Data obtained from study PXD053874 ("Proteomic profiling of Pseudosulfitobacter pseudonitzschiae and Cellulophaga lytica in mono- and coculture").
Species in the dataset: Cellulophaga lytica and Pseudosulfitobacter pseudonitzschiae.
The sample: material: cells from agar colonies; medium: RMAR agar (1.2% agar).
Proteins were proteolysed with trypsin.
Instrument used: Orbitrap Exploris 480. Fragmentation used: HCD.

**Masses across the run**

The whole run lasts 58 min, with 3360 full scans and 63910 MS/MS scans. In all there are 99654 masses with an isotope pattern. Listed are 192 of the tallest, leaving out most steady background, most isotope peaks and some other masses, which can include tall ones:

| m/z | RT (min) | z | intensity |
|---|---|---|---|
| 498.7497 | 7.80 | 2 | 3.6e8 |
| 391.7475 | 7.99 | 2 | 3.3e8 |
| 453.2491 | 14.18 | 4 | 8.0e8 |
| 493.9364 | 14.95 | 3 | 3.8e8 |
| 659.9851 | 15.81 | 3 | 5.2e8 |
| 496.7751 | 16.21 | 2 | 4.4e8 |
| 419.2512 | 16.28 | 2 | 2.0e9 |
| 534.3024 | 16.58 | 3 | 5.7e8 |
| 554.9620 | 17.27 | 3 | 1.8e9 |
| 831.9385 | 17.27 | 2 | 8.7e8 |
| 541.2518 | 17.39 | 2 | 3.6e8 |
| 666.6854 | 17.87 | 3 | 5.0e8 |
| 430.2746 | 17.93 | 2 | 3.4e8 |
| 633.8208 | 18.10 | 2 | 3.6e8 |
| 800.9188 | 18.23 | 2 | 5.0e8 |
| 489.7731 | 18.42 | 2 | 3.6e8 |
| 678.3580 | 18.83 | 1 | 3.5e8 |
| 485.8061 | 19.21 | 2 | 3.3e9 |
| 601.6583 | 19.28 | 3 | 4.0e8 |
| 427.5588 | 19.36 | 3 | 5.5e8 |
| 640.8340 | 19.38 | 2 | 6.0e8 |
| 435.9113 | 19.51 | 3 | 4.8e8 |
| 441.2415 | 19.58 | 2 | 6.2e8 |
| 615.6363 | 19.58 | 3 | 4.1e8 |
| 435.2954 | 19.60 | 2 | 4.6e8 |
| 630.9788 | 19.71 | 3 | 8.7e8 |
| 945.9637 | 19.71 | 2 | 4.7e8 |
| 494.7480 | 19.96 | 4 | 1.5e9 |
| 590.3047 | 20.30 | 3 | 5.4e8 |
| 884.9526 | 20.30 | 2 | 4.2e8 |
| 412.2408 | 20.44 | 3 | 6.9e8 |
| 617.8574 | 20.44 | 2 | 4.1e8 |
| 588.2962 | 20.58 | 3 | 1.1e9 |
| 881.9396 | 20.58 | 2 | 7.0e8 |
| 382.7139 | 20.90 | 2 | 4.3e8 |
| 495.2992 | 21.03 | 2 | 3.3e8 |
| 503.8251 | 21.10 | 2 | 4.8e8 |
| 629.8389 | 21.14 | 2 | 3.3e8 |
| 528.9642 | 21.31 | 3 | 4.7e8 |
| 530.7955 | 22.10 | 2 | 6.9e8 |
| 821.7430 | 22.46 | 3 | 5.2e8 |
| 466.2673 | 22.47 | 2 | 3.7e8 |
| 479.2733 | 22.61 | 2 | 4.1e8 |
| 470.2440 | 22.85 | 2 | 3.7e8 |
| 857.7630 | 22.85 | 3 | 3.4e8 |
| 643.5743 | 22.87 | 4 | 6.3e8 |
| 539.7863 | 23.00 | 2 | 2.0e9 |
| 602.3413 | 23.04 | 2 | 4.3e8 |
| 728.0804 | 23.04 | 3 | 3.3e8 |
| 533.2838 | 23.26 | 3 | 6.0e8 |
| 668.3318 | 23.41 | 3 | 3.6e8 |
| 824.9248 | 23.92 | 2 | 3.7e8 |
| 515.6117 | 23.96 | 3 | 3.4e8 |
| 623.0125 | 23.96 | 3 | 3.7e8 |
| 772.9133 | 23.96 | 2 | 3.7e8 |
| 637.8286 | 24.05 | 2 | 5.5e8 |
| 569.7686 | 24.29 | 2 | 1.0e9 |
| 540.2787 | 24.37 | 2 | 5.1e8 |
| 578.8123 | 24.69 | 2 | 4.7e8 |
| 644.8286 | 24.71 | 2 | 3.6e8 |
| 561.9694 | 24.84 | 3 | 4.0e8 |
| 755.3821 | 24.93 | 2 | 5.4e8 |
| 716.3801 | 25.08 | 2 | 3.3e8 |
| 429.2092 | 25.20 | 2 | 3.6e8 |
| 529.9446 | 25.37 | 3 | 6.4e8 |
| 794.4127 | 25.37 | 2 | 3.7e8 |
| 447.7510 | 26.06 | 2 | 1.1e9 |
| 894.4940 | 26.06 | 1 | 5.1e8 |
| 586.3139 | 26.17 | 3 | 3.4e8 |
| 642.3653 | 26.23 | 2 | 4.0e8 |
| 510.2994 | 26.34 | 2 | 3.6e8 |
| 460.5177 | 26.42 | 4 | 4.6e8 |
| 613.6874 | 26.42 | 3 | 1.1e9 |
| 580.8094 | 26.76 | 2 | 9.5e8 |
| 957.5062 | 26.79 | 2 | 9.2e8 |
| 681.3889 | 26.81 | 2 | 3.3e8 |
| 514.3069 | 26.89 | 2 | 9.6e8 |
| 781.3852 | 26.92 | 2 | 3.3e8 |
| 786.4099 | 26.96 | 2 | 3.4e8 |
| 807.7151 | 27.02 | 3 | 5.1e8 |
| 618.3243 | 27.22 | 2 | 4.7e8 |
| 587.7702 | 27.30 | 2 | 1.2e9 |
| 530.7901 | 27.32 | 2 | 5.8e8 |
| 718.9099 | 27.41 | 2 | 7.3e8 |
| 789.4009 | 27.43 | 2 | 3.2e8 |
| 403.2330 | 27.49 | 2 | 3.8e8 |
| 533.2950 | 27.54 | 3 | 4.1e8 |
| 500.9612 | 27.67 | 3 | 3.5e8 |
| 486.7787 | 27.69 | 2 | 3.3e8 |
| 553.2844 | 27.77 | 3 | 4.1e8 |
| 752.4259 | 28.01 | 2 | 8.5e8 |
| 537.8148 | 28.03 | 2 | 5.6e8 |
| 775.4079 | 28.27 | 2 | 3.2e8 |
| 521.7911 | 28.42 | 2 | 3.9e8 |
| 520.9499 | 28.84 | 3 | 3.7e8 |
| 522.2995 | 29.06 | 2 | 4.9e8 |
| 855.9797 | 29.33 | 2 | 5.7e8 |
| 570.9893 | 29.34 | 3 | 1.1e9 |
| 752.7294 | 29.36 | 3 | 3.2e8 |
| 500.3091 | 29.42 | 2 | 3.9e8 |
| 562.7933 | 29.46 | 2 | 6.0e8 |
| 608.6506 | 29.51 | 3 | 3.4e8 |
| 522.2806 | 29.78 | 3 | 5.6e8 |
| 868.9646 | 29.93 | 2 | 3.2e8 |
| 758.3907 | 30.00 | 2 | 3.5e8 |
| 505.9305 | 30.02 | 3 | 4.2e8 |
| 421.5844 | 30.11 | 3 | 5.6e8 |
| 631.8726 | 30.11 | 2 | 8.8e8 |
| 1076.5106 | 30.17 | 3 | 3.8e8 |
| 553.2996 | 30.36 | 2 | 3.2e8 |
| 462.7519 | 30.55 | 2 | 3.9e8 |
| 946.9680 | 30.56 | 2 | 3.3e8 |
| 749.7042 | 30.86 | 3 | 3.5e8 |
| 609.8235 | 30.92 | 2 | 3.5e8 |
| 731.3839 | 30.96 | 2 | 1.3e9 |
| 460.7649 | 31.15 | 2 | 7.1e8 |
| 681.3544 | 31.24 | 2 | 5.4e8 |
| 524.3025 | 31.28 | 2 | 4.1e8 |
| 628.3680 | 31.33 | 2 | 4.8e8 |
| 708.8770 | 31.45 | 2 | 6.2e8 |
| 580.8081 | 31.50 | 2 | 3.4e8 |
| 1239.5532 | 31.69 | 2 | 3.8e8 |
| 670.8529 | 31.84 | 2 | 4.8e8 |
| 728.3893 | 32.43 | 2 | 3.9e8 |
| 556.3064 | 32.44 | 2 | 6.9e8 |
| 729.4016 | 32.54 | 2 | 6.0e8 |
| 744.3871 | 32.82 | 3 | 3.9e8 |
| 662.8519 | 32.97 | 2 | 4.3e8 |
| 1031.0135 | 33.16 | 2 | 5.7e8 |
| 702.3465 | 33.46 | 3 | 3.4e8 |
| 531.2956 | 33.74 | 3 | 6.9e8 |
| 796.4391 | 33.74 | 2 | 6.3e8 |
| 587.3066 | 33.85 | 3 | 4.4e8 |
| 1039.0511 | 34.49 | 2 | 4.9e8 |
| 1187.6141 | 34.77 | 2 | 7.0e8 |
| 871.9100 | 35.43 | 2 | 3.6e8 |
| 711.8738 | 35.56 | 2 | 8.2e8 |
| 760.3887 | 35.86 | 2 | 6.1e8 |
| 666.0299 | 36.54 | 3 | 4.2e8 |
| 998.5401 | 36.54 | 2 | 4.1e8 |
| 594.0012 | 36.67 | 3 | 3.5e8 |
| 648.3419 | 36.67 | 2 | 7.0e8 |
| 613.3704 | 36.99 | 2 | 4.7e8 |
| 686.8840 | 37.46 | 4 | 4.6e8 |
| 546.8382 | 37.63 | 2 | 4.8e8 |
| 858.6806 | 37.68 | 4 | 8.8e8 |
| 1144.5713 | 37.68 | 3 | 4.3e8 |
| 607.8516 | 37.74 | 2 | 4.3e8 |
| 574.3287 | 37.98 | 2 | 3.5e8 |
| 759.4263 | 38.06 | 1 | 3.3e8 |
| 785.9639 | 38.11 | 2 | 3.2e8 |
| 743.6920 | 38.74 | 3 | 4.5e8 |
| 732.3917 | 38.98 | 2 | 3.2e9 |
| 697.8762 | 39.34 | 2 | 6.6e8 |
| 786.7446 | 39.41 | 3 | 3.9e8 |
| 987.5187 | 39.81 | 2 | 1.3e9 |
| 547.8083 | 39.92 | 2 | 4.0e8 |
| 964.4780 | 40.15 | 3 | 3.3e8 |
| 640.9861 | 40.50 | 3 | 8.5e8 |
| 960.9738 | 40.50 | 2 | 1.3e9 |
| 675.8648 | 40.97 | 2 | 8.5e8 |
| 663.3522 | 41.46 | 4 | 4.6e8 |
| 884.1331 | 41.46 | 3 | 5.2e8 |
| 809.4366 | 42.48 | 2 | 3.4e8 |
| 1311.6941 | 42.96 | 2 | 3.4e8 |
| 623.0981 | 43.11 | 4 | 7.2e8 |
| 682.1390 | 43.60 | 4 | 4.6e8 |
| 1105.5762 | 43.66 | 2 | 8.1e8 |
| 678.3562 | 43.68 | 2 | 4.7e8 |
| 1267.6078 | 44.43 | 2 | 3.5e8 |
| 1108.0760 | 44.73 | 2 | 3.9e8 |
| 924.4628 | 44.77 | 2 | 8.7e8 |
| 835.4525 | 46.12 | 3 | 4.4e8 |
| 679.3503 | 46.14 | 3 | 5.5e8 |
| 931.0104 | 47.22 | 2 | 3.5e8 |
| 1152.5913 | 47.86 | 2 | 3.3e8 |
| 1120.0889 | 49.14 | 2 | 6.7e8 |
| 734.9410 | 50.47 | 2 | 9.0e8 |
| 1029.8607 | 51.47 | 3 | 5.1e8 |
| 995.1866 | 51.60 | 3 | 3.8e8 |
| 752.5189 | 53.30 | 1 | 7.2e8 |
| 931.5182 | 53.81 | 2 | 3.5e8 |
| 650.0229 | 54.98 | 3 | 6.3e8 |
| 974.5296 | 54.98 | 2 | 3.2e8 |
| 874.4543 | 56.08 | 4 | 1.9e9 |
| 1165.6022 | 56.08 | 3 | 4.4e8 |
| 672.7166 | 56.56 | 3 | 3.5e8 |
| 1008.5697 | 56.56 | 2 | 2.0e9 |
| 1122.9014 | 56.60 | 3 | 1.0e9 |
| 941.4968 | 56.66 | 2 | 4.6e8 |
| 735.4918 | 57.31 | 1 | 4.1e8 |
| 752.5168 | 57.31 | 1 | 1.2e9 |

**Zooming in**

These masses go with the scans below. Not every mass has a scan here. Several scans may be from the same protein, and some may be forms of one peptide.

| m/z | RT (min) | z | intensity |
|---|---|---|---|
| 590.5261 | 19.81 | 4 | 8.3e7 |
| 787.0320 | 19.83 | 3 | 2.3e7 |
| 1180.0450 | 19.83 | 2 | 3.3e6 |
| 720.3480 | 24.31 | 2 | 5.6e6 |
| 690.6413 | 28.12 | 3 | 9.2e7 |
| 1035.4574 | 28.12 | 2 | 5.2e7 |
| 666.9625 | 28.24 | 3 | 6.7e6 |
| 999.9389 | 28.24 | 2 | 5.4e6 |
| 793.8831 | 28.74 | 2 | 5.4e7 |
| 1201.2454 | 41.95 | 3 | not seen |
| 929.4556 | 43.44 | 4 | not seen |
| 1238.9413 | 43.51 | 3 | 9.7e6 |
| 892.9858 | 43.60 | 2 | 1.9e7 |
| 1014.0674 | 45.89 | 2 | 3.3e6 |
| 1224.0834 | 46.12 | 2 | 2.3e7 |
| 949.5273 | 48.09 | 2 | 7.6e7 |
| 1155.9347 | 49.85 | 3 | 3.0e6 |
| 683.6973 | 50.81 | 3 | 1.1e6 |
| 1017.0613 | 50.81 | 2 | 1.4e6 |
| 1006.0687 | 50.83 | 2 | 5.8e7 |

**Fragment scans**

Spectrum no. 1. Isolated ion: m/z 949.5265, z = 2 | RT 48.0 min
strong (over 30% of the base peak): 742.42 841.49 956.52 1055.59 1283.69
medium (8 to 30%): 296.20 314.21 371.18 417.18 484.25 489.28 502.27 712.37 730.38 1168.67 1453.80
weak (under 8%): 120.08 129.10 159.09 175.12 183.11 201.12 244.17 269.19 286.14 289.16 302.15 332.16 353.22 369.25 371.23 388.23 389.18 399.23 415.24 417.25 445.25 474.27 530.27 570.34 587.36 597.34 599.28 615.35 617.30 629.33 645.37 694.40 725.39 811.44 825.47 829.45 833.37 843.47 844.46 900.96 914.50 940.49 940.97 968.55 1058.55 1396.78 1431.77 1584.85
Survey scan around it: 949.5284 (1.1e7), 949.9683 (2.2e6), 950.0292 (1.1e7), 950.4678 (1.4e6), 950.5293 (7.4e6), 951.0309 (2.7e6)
Possible sequences:
1. ISLMGLDIVDVPGVTVNR	0.99
From: Acetyl-CoA acetyltransferase (Celly_2544, F0RIL7)
Peak identities:
742.42  y_7
1055.59  y_10
956.52  y_9
841.49  y_8
1283.69  y_12
296.20  b_3-H2O
1453.80  y_14
1168.67  y_11
730.38  b_7
489.28  y_4
417.18  MGLD internal
502.27  b_5
712.37  b_7-H2O
314.21  b_3
1396.78  y_13
201.12  b_2
389.18  SLMG internal
474.27  a_5
302.15  LMG internal
615.35  b_6
1584.85  y_15
725.39  y_7-NH3
645.37  y_6
175.12  y_1
388.23  y_3
570.34  y_5-H2O
597.34  b_6-H2O
587.36  a_6
399.23  GLDI internal
417.25  a_4
353.22  VPGV internal
415.24  LMGL internal
289.16  y_2
445.25  b_4
332.16  SLM internal
183.11  b_2-H2O
286.14  GLD internal

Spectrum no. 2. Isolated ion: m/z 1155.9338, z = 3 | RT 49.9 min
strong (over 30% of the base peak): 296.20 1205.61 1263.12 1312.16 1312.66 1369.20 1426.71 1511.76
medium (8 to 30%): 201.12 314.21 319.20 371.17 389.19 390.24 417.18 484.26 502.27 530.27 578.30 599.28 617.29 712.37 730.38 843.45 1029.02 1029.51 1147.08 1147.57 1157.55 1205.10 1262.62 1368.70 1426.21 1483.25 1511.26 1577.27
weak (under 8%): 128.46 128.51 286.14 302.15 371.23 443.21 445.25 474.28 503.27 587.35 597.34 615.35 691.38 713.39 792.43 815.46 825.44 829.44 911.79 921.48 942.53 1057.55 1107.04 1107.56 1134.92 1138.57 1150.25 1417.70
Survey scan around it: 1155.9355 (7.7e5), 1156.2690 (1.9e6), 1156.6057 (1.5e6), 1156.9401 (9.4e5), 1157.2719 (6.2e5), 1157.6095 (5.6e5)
Compared with scan 1, the neutral mass is about 1567.74 Da heavier. Recurring here: that scan's b_2, b_3, b_4, b_5, b_6 and b_7.
Possible sequences:
1. ISLMGLDIVDVPGVTVNRFC[+71.0371]SSGIETIGMATAK	0.90
From: Acetyl-CoA acetyltransferase (Celly_2544, F0RIL7)
Peak identities:
1312.66  y_25 2+ 13C
1426.71  y_27 2+ 13C
1205.61  y_23 2+ 13C
1312.16  y_25 2+
1369.20  y_26 2+ 13C
296.20  b_3-H2O
730.38  b_7
1262.62  y_24 2+
1426.21  y_27 2+
1205.10  y_23 2+
578.30  y_6
712.37  b_7-H2O
502.27  b_5
314.21  b_3
484.26  b_5-H2O
417.18  MGLD internal
1368.70  y_26 2+
201.12  b_2
1511.26  y_29 2+
319.20  y_3
390.24  y_4
1147.08  y_22-NH3 2+
843.45  b_8
389.19  SLMG internal
1029.02  y_19 2+
302.15  LMG internal
792.43  y_8
1057.55  b_10
615.35  b_6
921.48  y_9
1150.25  parent-NH3 3+
825.44  b_8-H2O
587.35  a_6
691.38  y_7
597.34  b_6-H2O
445.25  b_4
286.14  GLD internal
1417.70  y_27-NH3 2+
503.27  y_5-H2O
942.53  b_9
443.21  DIVD internal
1107.04  y_21 2+

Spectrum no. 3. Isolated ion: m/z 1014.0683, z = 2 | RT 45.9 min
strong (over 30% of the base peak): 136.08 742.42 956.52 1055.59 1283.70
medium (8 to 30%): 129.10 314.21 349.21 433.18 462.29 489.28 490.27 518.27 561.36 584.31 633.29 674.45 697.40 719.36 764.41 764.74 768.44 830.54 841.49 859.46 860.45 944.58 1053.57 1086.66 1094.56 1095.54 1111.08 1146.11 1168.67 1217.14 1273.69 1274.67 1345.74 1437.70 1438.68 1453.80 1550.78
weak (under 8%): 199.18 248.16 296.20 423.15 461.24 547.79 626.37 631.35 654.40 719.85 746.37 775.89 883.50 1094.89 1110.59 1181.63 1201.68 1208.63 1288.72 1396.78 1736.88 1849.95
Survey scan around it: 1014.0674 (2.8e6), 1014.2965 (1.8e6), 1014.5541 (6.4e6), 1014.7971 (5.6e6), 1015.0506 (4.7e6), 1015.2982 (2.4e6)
Against scan 1, this peptide measures about 129.08 Da heavier. Recurring here: scan 1's y_7, y_8, y_9, y_10, y_11, y_12, y_13 and y_14. Shifted by that mass: scan 1's b_5 to 631.35 (b_6 here), b_7 to 859.46 (b_8 here).
Possible sequences:
1. LISLM[Oxidation]GLDIVDVPGVTVNR	0.99
From: Acetyl-CoA acetyltransferase (Celly_2544, F0RIL7)
Peak identities:
742.42  y_7
1055.59  y_10
956.52  y_9
1283.70  y_12
841.49  y_8
1453.80  y_14
1168.67  y_11
489.28  y_4
859.46  b_8
314.21  b_3
433.18  M[Oxidation]GLD internal
296.20  b_3-H2O
631.35  b_6
461.24  ISLM[Oxidation] internal
199.18  a_2
1396.78  y_13

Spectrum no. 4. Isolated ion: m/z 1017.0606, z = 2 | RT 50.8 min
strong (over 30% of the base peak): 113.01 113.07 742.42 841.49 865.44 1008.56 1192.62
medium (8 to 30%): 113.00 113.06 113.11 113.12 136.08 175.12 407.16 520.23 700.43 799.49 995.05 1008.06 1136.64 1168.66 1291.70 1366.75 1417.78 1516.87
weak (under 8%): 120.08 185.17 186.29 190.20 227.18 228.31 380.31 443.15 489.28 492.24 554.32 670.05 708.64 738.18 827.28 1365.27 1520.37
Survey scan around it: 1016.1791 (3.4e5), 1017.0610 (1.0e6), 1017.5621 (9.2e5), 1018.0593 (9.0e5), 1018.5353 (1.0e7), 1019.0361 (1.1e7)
Possible sequences:
1. LISLMGLDIVDVPGVTVNR + a sodium ion in place of a proton (+21.982 Da) (site open)	0.40
2. other	0.60
From: Acetyl-CoA acetyltransferase (Celly_2544, F0RIL7), if the peptide is right
Peak identities:
841.49  y_8
1192.62  b_11
742.42  y_7
1008.56  parent-NH3 2+
1168.66  y_11
1008.06  parent-H2O 2+
175.12  y_1
1291.70  b_12
227.18  b_2
489.28  y_4

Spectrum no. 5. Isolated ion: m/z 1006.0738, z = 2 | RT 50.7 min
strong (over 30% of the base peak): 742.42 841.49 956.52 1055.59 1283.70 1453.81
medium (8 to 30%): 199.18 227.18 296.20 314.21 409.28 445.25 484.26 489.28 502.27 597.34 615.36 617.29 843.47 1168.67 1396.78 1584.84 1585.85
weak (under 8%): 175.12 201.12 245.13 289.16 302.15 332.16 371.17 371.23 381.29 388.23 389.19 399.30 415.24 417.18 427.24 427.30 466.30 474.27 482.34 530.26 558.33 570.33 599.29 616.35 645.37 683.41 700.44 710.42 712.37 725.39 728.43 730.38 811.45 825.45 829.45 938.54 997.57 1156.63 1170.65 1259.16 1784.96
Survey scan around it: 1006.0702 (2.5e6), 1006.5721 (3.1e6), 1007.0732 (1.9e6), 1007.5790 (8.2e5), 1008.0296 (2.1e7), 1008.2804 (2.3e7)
Relative to scan 3, this peptide measures about 15.99 Da lighter. Recurring here: that scan's y_7, y_8, y_9, y_10, y_11, y_12, y_13 and y_14. Shifted by that mass: that scan's b_6 to 615.36, b_8 to 843.47.
Possible sequences:
1. LISLMGLDIVDVPGVTVNR	0.99
From: Acetyl-CoA acetyltransferase (Celly_2544, F0RIL7)
Peak identities:
742.42  y_7
1055.59  y_10
956.52  y_9
1283.70  y_12
841.49  y_8
1453.81  y_14
1168.67  y_11
314.21  b_3
489.28  y_4
843.47  b_8
296.20  b_3-H2O
409.28  b_4-H2O
1585.85  y_15 13C
1584.84  y_15
227.18  b_2
597.34  b_6-H2O
1396.78  y_13
199.18  a_2
445.25  ISLM internal
615.36  b_6
825.45  b_8-H2O
417.18  MGLD internal
332.16  SLM internal
1170.65  b_11
725.39  y_7-NH3
289.16  y_2
201.12  IS internal
938.54  b_9-H2O
645.37  y_6
558.33  b_5
175.12  y_1
728.43  b_7
388.23  y_3
1784.96  y_17
245.13  LM internal
389.19  SLMG internal
415.24  LMGL internal
700.44  a_7
302.15  LMG internal
710.42  b_7-H2O
570.33  y_5-H2O

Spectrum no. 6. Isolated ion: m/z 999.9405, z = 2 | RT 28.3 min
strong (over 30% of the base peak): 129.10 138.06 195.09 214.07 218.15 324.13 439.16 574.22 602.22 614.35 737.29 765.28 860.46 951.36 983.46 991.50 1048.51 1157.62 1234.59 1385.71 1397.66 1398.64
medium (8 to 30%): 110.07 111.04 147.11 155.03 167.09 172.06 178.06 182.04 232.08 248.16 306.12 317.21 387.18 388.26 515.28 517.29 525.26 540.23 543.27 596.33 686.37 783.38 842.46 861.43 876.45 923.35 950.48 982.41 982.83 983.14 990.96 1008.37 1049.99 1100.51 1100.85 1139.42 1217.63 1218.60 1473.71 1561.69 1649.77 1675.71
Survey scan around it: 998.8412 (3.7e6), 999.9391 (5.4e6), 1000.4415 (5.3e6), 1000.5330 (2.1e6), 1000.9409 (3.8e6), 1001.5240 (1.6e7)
Possible sequences:
1. GHEDYYWGMGNTAEAVAK	0.99
From: Acetyl-CoA acetyltransferase (Celly_2544, F0RIL7)
Peak identities:
1048.51  y_11
195.09  b_2
765.28  b_6
1234.59  y_12
602.22  b_5
439.16  b_4
324.13  b_3
951.36  b_7
991.50  y_10
218.15  y_2
129.10  y_1-H2O
860.46  y_9
1397.66  y_13
574.22  a_5
737.29  a_6
388.26  y_4
167.09  a_2
147.11  y_1
317.21  y_3
1139.42  b_9
306.12  b_3-H2O
110.07  Imm-H

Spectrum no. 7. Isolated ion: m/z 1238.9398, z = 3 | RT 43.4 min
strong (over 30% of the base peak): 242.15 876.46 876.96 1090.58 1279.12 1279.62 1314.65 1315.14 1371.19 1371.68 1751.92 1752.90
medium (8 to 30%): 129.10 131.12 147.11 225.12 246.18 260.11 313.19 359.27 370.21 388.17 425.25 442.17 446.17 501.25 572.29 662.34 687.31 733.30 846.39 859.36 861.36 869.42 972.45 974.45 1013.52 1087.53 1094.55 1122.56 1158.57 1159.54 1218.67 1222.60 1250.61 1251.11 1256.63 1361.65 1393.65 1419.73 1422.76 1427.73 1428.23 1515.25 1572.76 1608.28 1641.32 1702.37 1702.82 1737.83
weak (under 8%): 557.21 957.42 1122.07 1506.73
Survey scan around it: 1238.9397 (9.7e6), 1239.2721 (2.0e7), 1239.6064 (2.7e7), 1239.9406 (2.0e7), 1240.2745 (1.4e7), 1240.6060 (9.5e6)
Possible sequences:
1. IQAGMADC[+71.0371]IIAGGAESMSSVPMTGFKPELNYDIVK	0.90
From: Acetyl-CoA acetyltransferase (Celly_2544, F0RIL7)
Peak identities:
1315.14  y_25 2+ 13C
1279.62  y_24 2+ 13C
1371.68  y_26 2+ 13C
876.96  y_15 2+ 13C
876.46  y_15 2+
242.15  b_2
1090.58  y_9
1751.92  y_15
1314.65  y_25 2+
1279.12  y_24 2+
1371.19  y_26 2+
974.45  b_9
1251.11  y_23 2+ 13C
1428.23  y_27 2+ 13C
313.19  b_3
861.36  b_8
687.31  b_7
359.27  y_3
370.21  b_4
1087.53  b_10
225.12  b_2-NH3
572.29  b_6
1250.61  y_23 2+
501.25  b_5
1422.76  y_12
246.18  y_2
1361.65  b_27 2+
1158.57  b_11
388.17  QAGM internal
1218.67  y_10
1427.73  y_27 2+
129.10  y_1-H2O
147.11  y_1
260.11  AGM internal
1122.07  y_20 2+
957.42  b_9-NH3

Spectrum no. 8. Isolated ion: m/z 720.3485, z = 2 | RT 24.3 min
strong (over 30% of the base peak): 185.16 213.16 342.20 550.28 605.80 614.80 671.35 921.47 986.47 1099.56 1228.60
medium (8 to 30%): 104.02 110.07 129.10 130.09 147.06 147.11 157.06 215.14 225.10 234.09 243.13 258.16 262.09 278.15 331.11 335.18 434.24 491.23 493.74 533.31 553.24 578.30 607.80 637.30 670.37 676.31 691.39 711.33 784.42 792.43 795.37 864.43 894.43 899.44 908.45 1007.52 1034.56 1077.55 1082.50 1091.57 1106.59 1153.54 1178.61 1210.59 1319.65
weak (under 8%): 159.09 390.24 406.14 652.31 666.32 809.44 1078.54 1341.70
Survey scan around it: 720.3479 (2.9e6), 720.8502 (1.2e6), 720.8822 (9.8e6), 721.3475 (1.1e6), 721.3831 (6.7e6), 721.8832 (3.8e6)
Compared with scan 2, the neutral mass is about 2026.10 Da lighter. Recurring here: that scan's y_4, y_6, y_7, y_8 and y_9.
Possible sequences:
1. C[+71.0371]SSGIETIGMATAK	0.90
From: Acetyl-CoA acetyltransferase (Celly_2544, F0RIL7)
Peak identities:
921.47  y_9
578.30  y_6
1178.61  y_12
147.11  y_1
129.10  y_1-H2O
792.43  y_8
147.06  a_1
1091.57  y_11
234.09  a_2
130.09  y_1-NH3
262.09  b_2
1034.56  y_10
331.11  b_3-H2O
691.39  y_7
390.24  y_4
406.14  b_4

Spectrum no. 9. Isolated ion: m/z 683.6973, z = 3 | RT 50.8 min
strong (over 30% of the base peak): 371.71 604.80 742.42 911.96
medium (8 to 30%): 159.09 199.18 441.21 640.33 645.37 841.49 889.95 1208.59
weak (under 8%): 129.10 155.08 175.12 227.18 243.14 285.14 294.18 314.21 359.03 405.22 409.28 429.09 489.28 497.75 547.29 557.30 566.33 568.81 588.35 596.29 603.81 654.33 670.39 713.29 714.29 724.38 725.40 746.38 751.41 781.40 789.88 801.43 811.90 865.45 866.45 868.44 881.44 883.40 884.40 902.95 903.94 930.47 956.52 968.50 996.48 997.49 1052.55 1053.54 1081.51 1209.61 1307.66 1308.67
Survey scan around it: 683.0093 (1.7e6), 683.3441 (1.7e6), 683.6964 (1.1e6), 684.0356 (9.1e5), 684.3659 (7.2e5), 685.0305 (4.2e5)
Relative to scan 5, the neutral mass is about 37.94 Da heavier. Recurring here: that scan's b_2, b_3, y_1, y_4, y_6, y_7, y_8 and y_9. Moved by the same mass: that scan's b_11 to 1208.59.
Possible sequences:
1. LISLMGLDIVDVPGVTVNR with a calcium ion in place of two protons (+37.947 Da) (unlocalised)	0.90
From: Acetyl-CoA acetyltransferase (Celly_2544, F0RIL7)
Peak identities:
742.42  y_7
911.96  y_17 2+
371.71  y_7 2+
199.18  a_2
645.37  y_6
841.49  y_8
1208.59  b_11
489.28  y_4
956.52  y_9
902.95  y_17-H2O 2+
227.18  b_2
811.90  y_15 2+
968.50  y_18 2+
1308.67  b_12 13C
1307.66  b_12
868.44  y_16 2+
725.40  y_7-NH3
588.35  y_5
746.38  y_14 2+
155.08  PG internal
175.12  y_1
314.21  b_3
409.28  b_4-H2O

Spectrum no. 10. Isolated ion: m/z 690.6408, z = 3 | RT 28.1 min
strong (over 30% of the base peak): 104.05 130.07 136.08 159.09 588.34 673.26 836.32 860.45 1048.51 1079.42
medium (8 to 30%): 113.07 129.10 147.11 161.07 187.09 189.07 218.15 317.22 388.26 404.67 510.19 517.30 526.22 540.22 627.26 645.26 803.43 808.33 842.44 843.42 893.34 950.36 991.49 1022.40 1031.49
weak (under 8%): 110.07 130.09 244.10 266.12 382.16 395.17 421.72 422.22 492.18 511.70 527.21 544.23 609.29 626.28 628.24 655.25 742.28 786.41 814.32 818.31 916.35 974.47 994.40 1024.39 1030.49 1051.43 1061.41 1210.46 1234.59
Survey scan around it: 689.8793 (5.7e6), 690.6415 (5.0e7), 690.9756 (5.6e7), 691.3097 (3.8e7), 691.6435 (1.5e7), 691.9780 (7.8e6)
Compared with scan 6, the neutral mass is about 71.03 Da heavier. The peaks in common include that scan's y_1, y_2, y_3, y_4, y_9, y_10, y_11 and y_12. Moved by the same mass: scan 6's b_2 to 266.12 (b_3 here), b_3 to 395.17 (b_4 here), b_4 to 510.19 (b_5 here), b_5 to 673.26 (b_6 here), b_6 to 836.32 (b_7 here).
Possible sequences:
1. AGHEDYYWGMGNTAEAVAK	0.99
From: Acetyl-CoA acetyltransferase (Celly_2544, F0RIL7)
Peak identities:
159.09  Imm-W
860.45  y_9
836.32  b_7
1079.42  b_9
1048.51  y_11
673.26  b_6
136.08  Imm-Y
104.05  Imm-M
588.34  y_6
803.43  y_8
843.42  y_9-NH3
218.15  y_2
517.30  y_5
388.26  y_4
991.49  y_10
808.33  a_7
1022.40  b_8
510.19  b_5
540.22  b_9 2+
842.44  y_9-H2O
1031.49  y_11-NH3
129.10  y_1-H2O
317.22  y_3
645.26  a_6
161.07  GM-CO internal
147.11  y_1
189.07  GM internal
110.07  Imm-H
395.17  b_4
818.31  b_7-H2O
492.18  b_5-H2O
655.25  b_6-H2O
266.12  b_3
609.29  y_12-NH3 2+
628.24  DYYW internal
1051.43  a_9
786.41  y_8-NH3
1030.49  y_11-H2O
130.09  y_1-NH3
421.72  y_9-H2O 2+
1210.46  b_10
1234.59  y_12
994.40  a_8
1061.41  b_9-H2O
511.70  b_8 2+

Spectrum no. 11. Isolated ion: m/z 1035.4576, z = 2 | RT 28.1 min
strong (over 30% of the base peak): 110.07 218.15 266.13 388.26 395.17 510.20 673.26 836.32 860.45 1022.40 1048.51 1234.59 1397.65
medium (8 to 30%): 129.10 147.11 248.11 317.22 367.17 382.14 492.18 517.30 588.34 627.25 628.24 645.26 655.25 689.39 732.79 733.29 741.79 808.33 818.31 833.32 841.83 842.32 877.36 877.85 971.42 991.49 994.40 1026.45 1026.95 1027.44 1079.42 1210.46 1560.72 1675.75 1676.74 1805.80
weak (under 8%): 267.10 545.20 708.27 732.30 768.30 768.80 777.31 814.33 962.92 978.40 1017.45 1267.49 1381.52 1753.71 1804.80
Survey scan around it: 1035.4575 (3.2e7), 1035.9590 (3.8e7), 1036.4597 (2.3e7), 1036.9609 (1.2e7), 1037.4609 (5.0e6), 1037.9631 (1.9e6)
The same neutral mass as scan 10, at another charge and at about the same time. Recurring here: scan 10's y_3, y_4, y_5, y_6, y_9, y_10, y_11 and y_12.
Possible sequences:
1. AGHEDYYWGMGNTAEAVAK	0.99
From: Acetyl-CoA acetyltransferase (Celly_2544, F0RIL7)
Peak identities:
1048.51  y_11
836.32  b_7
673.26  b_6
1234.59  y_12
510.20  b_5
266.13  b_3
1022.40  b_8
395.17  b_4
1397.65  y_13
218.15  y_2
860.45  y_9
388.26  y_4
110.07  Imm-H
1026.95  parent-NH3 2+
971.42  y_17 2+
645.26  a_6
808.33  a_7
317.22  y_3
1210.46  b_10
1079.42  b_9
991.49  y_10
1676.74  y_15 13C
1560.72  y_14
517.30  y_5
147.11  y_1
492.18  b_5-H2O
1026.45  parent-H2O 2+
1675.75  y_15
994.40  a_8
655.25  b_6-H2O
588.34  y_6
367.17  a_4
129.10  y_1-H2O
877.85  b_16 2+ 13C
689.39  y_7
741.79  b_13 2+
841.83  b_15 2+
382.14  HED internal
818.31  b_7-H2O
833.32  b_15-NH3 2+
733.29  b_13-H2O 2+ 13C
1805.80  y_16 13C
248.11  b_3-H2O
732.79  b_13-H2O 2+
628.24  DYYW internal
877.36  b_16 2+
768.80  b_14-NH3 2+
1381.52  b_12
1804.80  y_16
545.20  HEDY internal
962.92  y_17-NH3 2+
768.30  b_14-H2O 2+
777.31  b_14 2+
1267.49  b_11

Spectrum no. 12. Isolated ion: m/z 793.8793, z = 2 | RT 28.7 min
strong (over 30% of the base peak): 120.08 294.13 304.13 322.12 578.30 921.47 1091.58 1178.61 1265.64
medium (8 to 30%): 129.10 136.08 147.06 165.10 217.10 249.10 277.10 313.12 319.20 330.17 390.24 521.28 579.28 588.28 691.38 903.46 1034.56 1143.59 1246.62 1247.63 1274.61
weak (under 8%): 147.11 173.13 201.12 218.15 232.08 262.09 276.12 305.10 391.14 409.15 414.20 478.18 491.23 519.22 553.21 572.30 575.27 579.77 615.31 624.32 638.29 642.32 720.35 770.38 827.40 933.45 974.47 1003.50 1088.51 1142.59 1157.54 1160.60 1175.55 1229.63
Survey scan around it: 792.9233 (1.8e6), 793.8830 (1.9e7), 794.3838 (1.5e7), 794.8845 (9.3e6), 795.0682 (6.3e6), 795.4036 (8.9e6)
Relative to scan 8, the neutral mass is about 147.06 Da heavier. Shared peaks include scan 8's y_1, y_4, y_6, y_7, y_9, y_10, y_11 and y_12. Moved by the same mass: scan 8's b_2 to 409.15 (b_3 here), b_4 to 553.21 (b_5 here).
Possible sequences:
1. FC[+71.0371]SSGIETIGMATAK	0.90
From: Acetyl-CoA acetyltransferase (Celly_2544, F0RIL7)
Peak identities:
1265.64  y_13
294.13  a_2
921.47  y_9
322.12  b_2
120.08  Imm-F
578.30  y_6
1178.61  y_12
1091.58  y_11
1034.56  y_10
691.38  y_7
390.24  y_4
1247.63  y_13-H2O
319.20  y_3
521.28  y_5
903.46  y_9-H2O
129.10  y_1-H2O
201.12  y_2-NH3
147.11  y_1
409.15  b_3
624.32  y_13-H2O 2+
218.15  y_2
478.18  b_4-H2O
720.35  y_14 2+
1160.60  y_12-H2O
262.09  C[+71.0371]S internal
553.21  b_5
391.14  b_3-H2O

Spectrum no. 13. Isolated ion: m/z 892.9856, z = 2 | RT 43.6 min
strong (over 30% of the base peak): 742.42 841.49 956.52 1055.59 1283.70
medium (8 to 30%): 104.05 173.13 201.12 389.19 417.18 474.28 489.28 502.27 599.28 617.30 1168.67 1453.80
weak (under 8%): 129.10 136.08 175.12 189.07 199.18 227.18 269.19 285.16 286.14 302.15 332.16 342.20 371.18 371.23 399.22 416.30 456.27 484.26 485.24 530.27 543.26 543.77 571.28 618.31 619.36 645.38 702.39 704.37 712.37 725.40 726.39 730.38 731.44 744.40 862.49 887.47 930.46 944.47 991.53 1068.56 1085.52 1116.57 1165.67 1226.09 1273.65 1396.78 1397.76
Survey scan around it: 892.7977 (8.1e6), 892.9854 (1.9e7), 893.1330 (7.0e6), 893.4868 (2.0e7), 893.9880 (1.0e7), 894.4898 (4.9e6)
Compared with scan 1, the neutral mass is about 113.08 Da lighter. Shared peaks include that scan's y_7, y_8, y_9, y_10, y_11, y_12, y_13 and y_14. Shifted by that mass: that scan's b_3 to 201.12 (b_2 here), b_4 to 332.16 (b_3 here), b_5 to 389.19 (b_4 here), b_6 to 502.27 (b_5 here), b_7 to 617.30 (b_6 here).
Possible sequences:
1. SLMGLDIVDVPGVTVNR	0.99
From: Acetyl-CoA acetyltransferase (Celly_2544, F0RIL7)
Peak identities:
742.42  y_7
1055.59  y_10
956.52  y_9
841.49  y_8
1283.70  y_12
417.18  MGLD internal
1168.67  y_11
201.12  b_2
617.30  b_6
173.13  a_2
489.28  y_4
599.28  b_6-H2O
389.19  b_4
104.05  Imm-M
502.27  b_5
474.28  a_5
1453.80  y_14
371.18  b_4-H2O
730.38  b_7
712.37  b_7-H2O
484.26  b_5-H2O
332.16  b_3
725.40  y_7-NH3
645.38  y_6
175.12  y_1
1396.78  y_13
286.14  GLD internal
702.39  a_7
944.47  b_9
302.15  LMG internal
189.07  MG internal
342.20  LDI internal
399.22  GLDI internal

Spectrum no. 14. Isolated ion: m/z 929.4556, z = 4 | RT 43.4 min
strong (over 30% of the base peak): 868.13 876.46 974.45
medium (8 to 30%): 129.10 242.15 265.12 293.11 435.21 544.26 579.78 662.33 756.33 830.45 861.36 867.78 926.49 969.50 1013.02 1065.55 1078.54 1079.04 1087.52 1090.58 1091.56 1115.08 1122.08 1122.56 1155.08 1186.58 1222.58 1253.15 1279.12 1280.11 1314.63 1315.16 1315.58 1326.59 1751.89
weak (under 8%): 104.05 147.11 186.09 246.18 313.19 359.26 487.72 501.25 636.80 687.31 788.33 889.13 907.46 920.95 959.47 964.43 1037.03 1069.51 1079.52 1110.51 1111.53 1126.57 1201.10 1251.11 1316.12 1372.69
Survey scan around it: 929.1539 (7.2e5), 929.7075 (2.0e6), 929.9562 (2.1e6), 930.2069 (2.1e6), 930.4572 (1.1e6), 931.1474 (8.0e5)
The same neutral mass as scan 7, in a different charge state and at about the same time. Recurring here: that scan's y_1, y_2, y_3, y_9, y_15, y_15 2+, y_24 2+ and y_25 2+.
Possible sequences:
1. IQAGMADC[+71.0371]IIAGGAESMSSVPMTGFKPELNYDIVK	0.90
From: Acetyl-CoA acetyltransferase (Celly_2544, F0RIL7)
Peak identities:
876.46  y_15 2+
974.45  b_9
1013.02  y_18 2+
1079.04  y_19 2+ 13C
1090.58  y_9
861.36  b_8
1279.12  y_24 2+
242.15  b_2
1078.54  y_19 2+
1186.58  y_21 2+
969.50  y_17 2+
1314.63  y_25 2+
129.10  y_1-H2O
1751.89  y_15
1087.52  b_10
662.33  PMTGFK internal
147.11  y_1
687.31  b_7
501.25  b_5
359.26  y_3
186.09  AGG internal
313.19  b_3
1069.51  b_10-H2O
246.18  y_2
104.05  Imm-M

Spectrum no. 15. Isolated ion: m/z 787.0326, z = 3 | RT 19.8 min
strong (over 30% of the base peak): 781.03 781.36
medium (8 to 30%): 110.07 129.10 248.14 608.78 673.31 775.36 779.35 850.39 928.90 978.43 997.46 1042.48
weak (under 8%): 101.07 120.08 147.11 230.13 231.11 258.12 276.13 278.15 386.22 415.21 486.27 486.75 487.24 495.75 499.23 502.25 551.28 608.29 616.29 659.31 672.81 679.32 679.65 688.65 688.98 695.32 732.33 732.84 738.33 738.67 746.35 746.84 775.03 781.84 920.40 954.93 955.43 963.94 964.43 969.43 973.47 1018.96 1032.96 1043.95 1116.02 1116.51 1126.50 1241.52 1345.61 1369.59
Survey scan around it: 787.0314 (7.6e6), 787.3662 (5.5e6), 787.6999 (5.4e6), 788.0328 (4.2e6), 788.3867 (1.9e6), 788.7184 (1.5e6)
Possible sequences:
1. QFKVSREDQDEFAYNSHMK	0.99
From: Acetyl-CoA acetyltransferase (Celly_2544, F0RIL7)
Peak identities:
781.36  parent-NH3 3+
781.03  parent-H2O 3+
1042.48  y_17 2+
978.43  y_16 2+
850.39  y_7
779.35  y_6
129.10  y_1-H2O
608.78  b_10-NH3 2+
110.07  Imm-H
928.90  y_15 2+
997.46  y_8
673.31  b_11-NH3 2+
248.14  a_2
486.75  b_8-H2O 2+
487.24  b_8-NH3 2+
278.15  y_2
616.29  y_5
258.12  b_2-H2O
964.43  b_16-NH3 2+
608.29  b_10-H2O 2+
120.08  Imm-F
672.81  b_11-H2O 2+
1126.50  y_9
746.84  b_12-NH3 2+
486.27  b_4-NH3
415.21  y_3
502.25  y_4
963.94  b_16-H2O 2+
973.47  b_8-NH3
746.35  b_12-H2O 2+
1241.52  y_10
276.13  b_2
1032.96  b_17-NH3 2+
695.32  y_17 3+
499.23  y_8 2+
969.43  y_16-H2O 2+
101.07  a_1
1369.59  y_11
147.11  y_1
1345.61  b_11-NH3
386.22  b_3-H2O
495.75  b_8 2+
1116.02  y_18 2+
551.28  b_9-NH3 2+

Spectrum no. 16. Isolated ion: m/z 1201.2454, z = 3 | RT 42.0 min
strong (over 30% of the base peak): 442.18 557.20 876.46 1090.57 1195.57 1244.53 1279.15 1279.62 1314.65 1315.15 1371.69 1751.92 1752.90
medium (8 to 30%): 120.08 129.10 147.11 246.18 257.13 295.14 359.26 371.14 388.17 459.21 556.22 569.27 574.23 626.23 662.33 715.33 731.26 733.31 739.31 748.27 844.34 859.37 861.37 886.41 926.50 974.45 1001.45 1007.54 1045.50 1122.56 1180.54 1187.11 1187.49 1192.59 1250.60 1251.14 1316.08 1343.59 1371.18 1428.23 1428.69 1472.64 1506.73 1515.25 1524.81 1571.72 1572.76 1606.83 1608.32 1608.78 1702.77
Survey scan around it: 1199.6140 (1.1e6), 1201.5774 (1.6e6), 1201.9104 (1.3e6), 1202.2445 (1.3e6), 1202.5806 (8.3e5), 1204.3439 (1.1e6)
Against scan 14, this peptide measures about 113.08 Da lighter. The peaks in common include that scan's y_1, y_2, y_3, y_9, y_15, y_15 2+ and y_25 2+. Shifted by that mass: that scan's b_5 to 388.17 (b_4 here), b_7 to 574.23 (b_6 here), b_8 to 748.27 (b_7 here), b_9 to 861.37 (b_8 here), b_10 to 974.45 (b_9 here).
Possible sequences:
1. QAGMADC[+71.0371]IIAGGAESMSSVPMTGFKPELNYDIVK	0.90
From: Acetyl-CoA acetyltransferase (Celly_2544, F0RIL7)
Peak identities:
1315.15  y_25 2+ 13C
1371.69  y_26 2+ 13C
876.46  y_15 2+
1314.65  y_25 2+
1195.57  parent-NH3 3+
442.18  b_5-NH3
557.20  b_6-NH3
1751.92  y_15
1090.57  y_9
861.37  b_8
371.14  b_4-NH3
1371.18  y_26 2+
974.45  b_9
574.23  b_6
1045.50  b_10
662.33  PMTGFK internal
556.22  b_6-H2O
359.26  y_3
1250.60  y_23 2+
246.18  y_2
129.10  y_1-H2O
257.13  b_3
147.11  y_1
844.34  b_8-NH3
120.08  Imm-F
459.21  b_5
748.27  b_7
388.17  b_4
731.26  b_7-NH3

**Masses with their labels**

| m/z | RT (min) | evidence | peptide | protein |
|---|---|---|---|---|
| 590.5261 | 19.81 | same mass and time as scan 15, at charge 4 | QFKVSREDQDEFAYNSHMK | Acetyl-CoA acetyltransferase (F0RIL7) |
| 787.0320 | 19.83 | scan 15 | QFKVSREDQDEFAYNSHMK | Acetyl-CoA acetyltransferase (F0RIL7) |
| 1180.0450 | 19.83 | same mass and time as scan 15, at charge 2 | QFKVSREDQDEFAYNSHMK | Acetyl-CoA acetyltransferase (F0RIL7) |
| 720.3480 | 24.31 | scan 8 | C[+71.0371]SSGIETIGMATAK | Acetyl-CoA acetyltransferase (F0RIL7) |
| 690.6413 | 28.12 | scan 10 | AGHEDYYWGMGNTAEAVAK | Acetyl-CoA acetyltransferase (F0RIL7) |
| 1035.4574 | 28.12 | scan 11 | AGHEDYYWGMGNTAEAVAK | Acetyl-CoA acetyltransferase (F0RIL7) |
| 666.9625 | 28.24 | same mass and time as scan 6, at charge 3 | GHEDYYWGMGNTAEAVAK | Acetyl-CoA acetyltransferase (F0RIL7) |
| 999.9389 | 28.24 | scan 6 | GHEDYYWGMGNTAEAVAK | Acetyl-CoA acetyltransferase (F0RIL7) |
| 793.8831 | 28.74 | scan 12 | FC[+71.0371]SSGIETIGMATAK | Acetyl-CoA acetyltransferase (F0RIL7) |
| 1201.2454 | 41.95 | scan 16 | QAGMADC[+71.0371]IIAGGAESMSSVPMTGFKPELNYDIVK | Acetyl-CoA acetyltransferase (F0RIL7) |
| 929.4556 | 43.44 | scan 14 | IQAGMADC[+71.0371]IIAGGAESMSSVPMTGFKPELNYDIVK | Acetyl-CoA acetyltransferase (F0RIL7) |
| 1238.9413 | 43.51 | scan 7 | IQAGMADC[+71.0371]IIAGGAESMSSVPMTGFKPELNYDIVK | Acetyl-CoA acetyltransferase (F0RIL7) |
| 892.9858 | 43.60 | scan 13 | SLMGLDIVDVPGVTVNR | Acetyl-CoA acetyltransferase (F0RIL7) |
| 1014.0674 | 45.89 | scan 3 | LISLM[Oxidation]GLDIVDVPGVTVNR | Acetyl-CoA acetyltransferase (F0RIL7) |
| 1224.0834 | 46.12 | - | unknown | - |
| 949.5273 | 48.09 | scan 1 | ISLMGLDIVDVPGVTVNR | Acetyl-CoA acetyltransferase (F0RIL7) |
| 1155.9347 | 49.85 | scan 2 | ISLMGLDIVDVPGVTVNRFC[+71.0371]SSGIETIGMATAK | Acetyl-CoA acetyltransferase (F0RIL7) |
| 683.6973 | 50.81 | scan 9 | LISLMGLDIVDVPGVTVNR with a calcium ion in place of two protons (+37.947 Da); the site is not settled | Acetyl-CoA acetyltransferase (F0RIL7) |
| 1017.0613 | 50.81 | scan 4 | LISLMGLDIVDVPGVTVNR with a sodium ion in place of a proton (+21.982 Da) (unlocalised) (only a guess) | Acetyl-CoA acetyltransferase (F0RIL7), if the peptide is right |
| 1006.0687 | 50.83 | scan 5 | LISLMGLDIVDVPGVTVNR | Acetyl-CoA acetyltransferase (F0RIL7) |

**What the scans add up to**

- Scans 1, 2, 3, 5, 6, 7, 8, 9, 10, 11, 12, 13, 14, 15 and 16: 11 peptides of Acetyl-CoA acetyltransferase (Celly_2544, F0RIL7). These scans cover residues 71-177 of its 396 residues. Scan 4 may belong here too.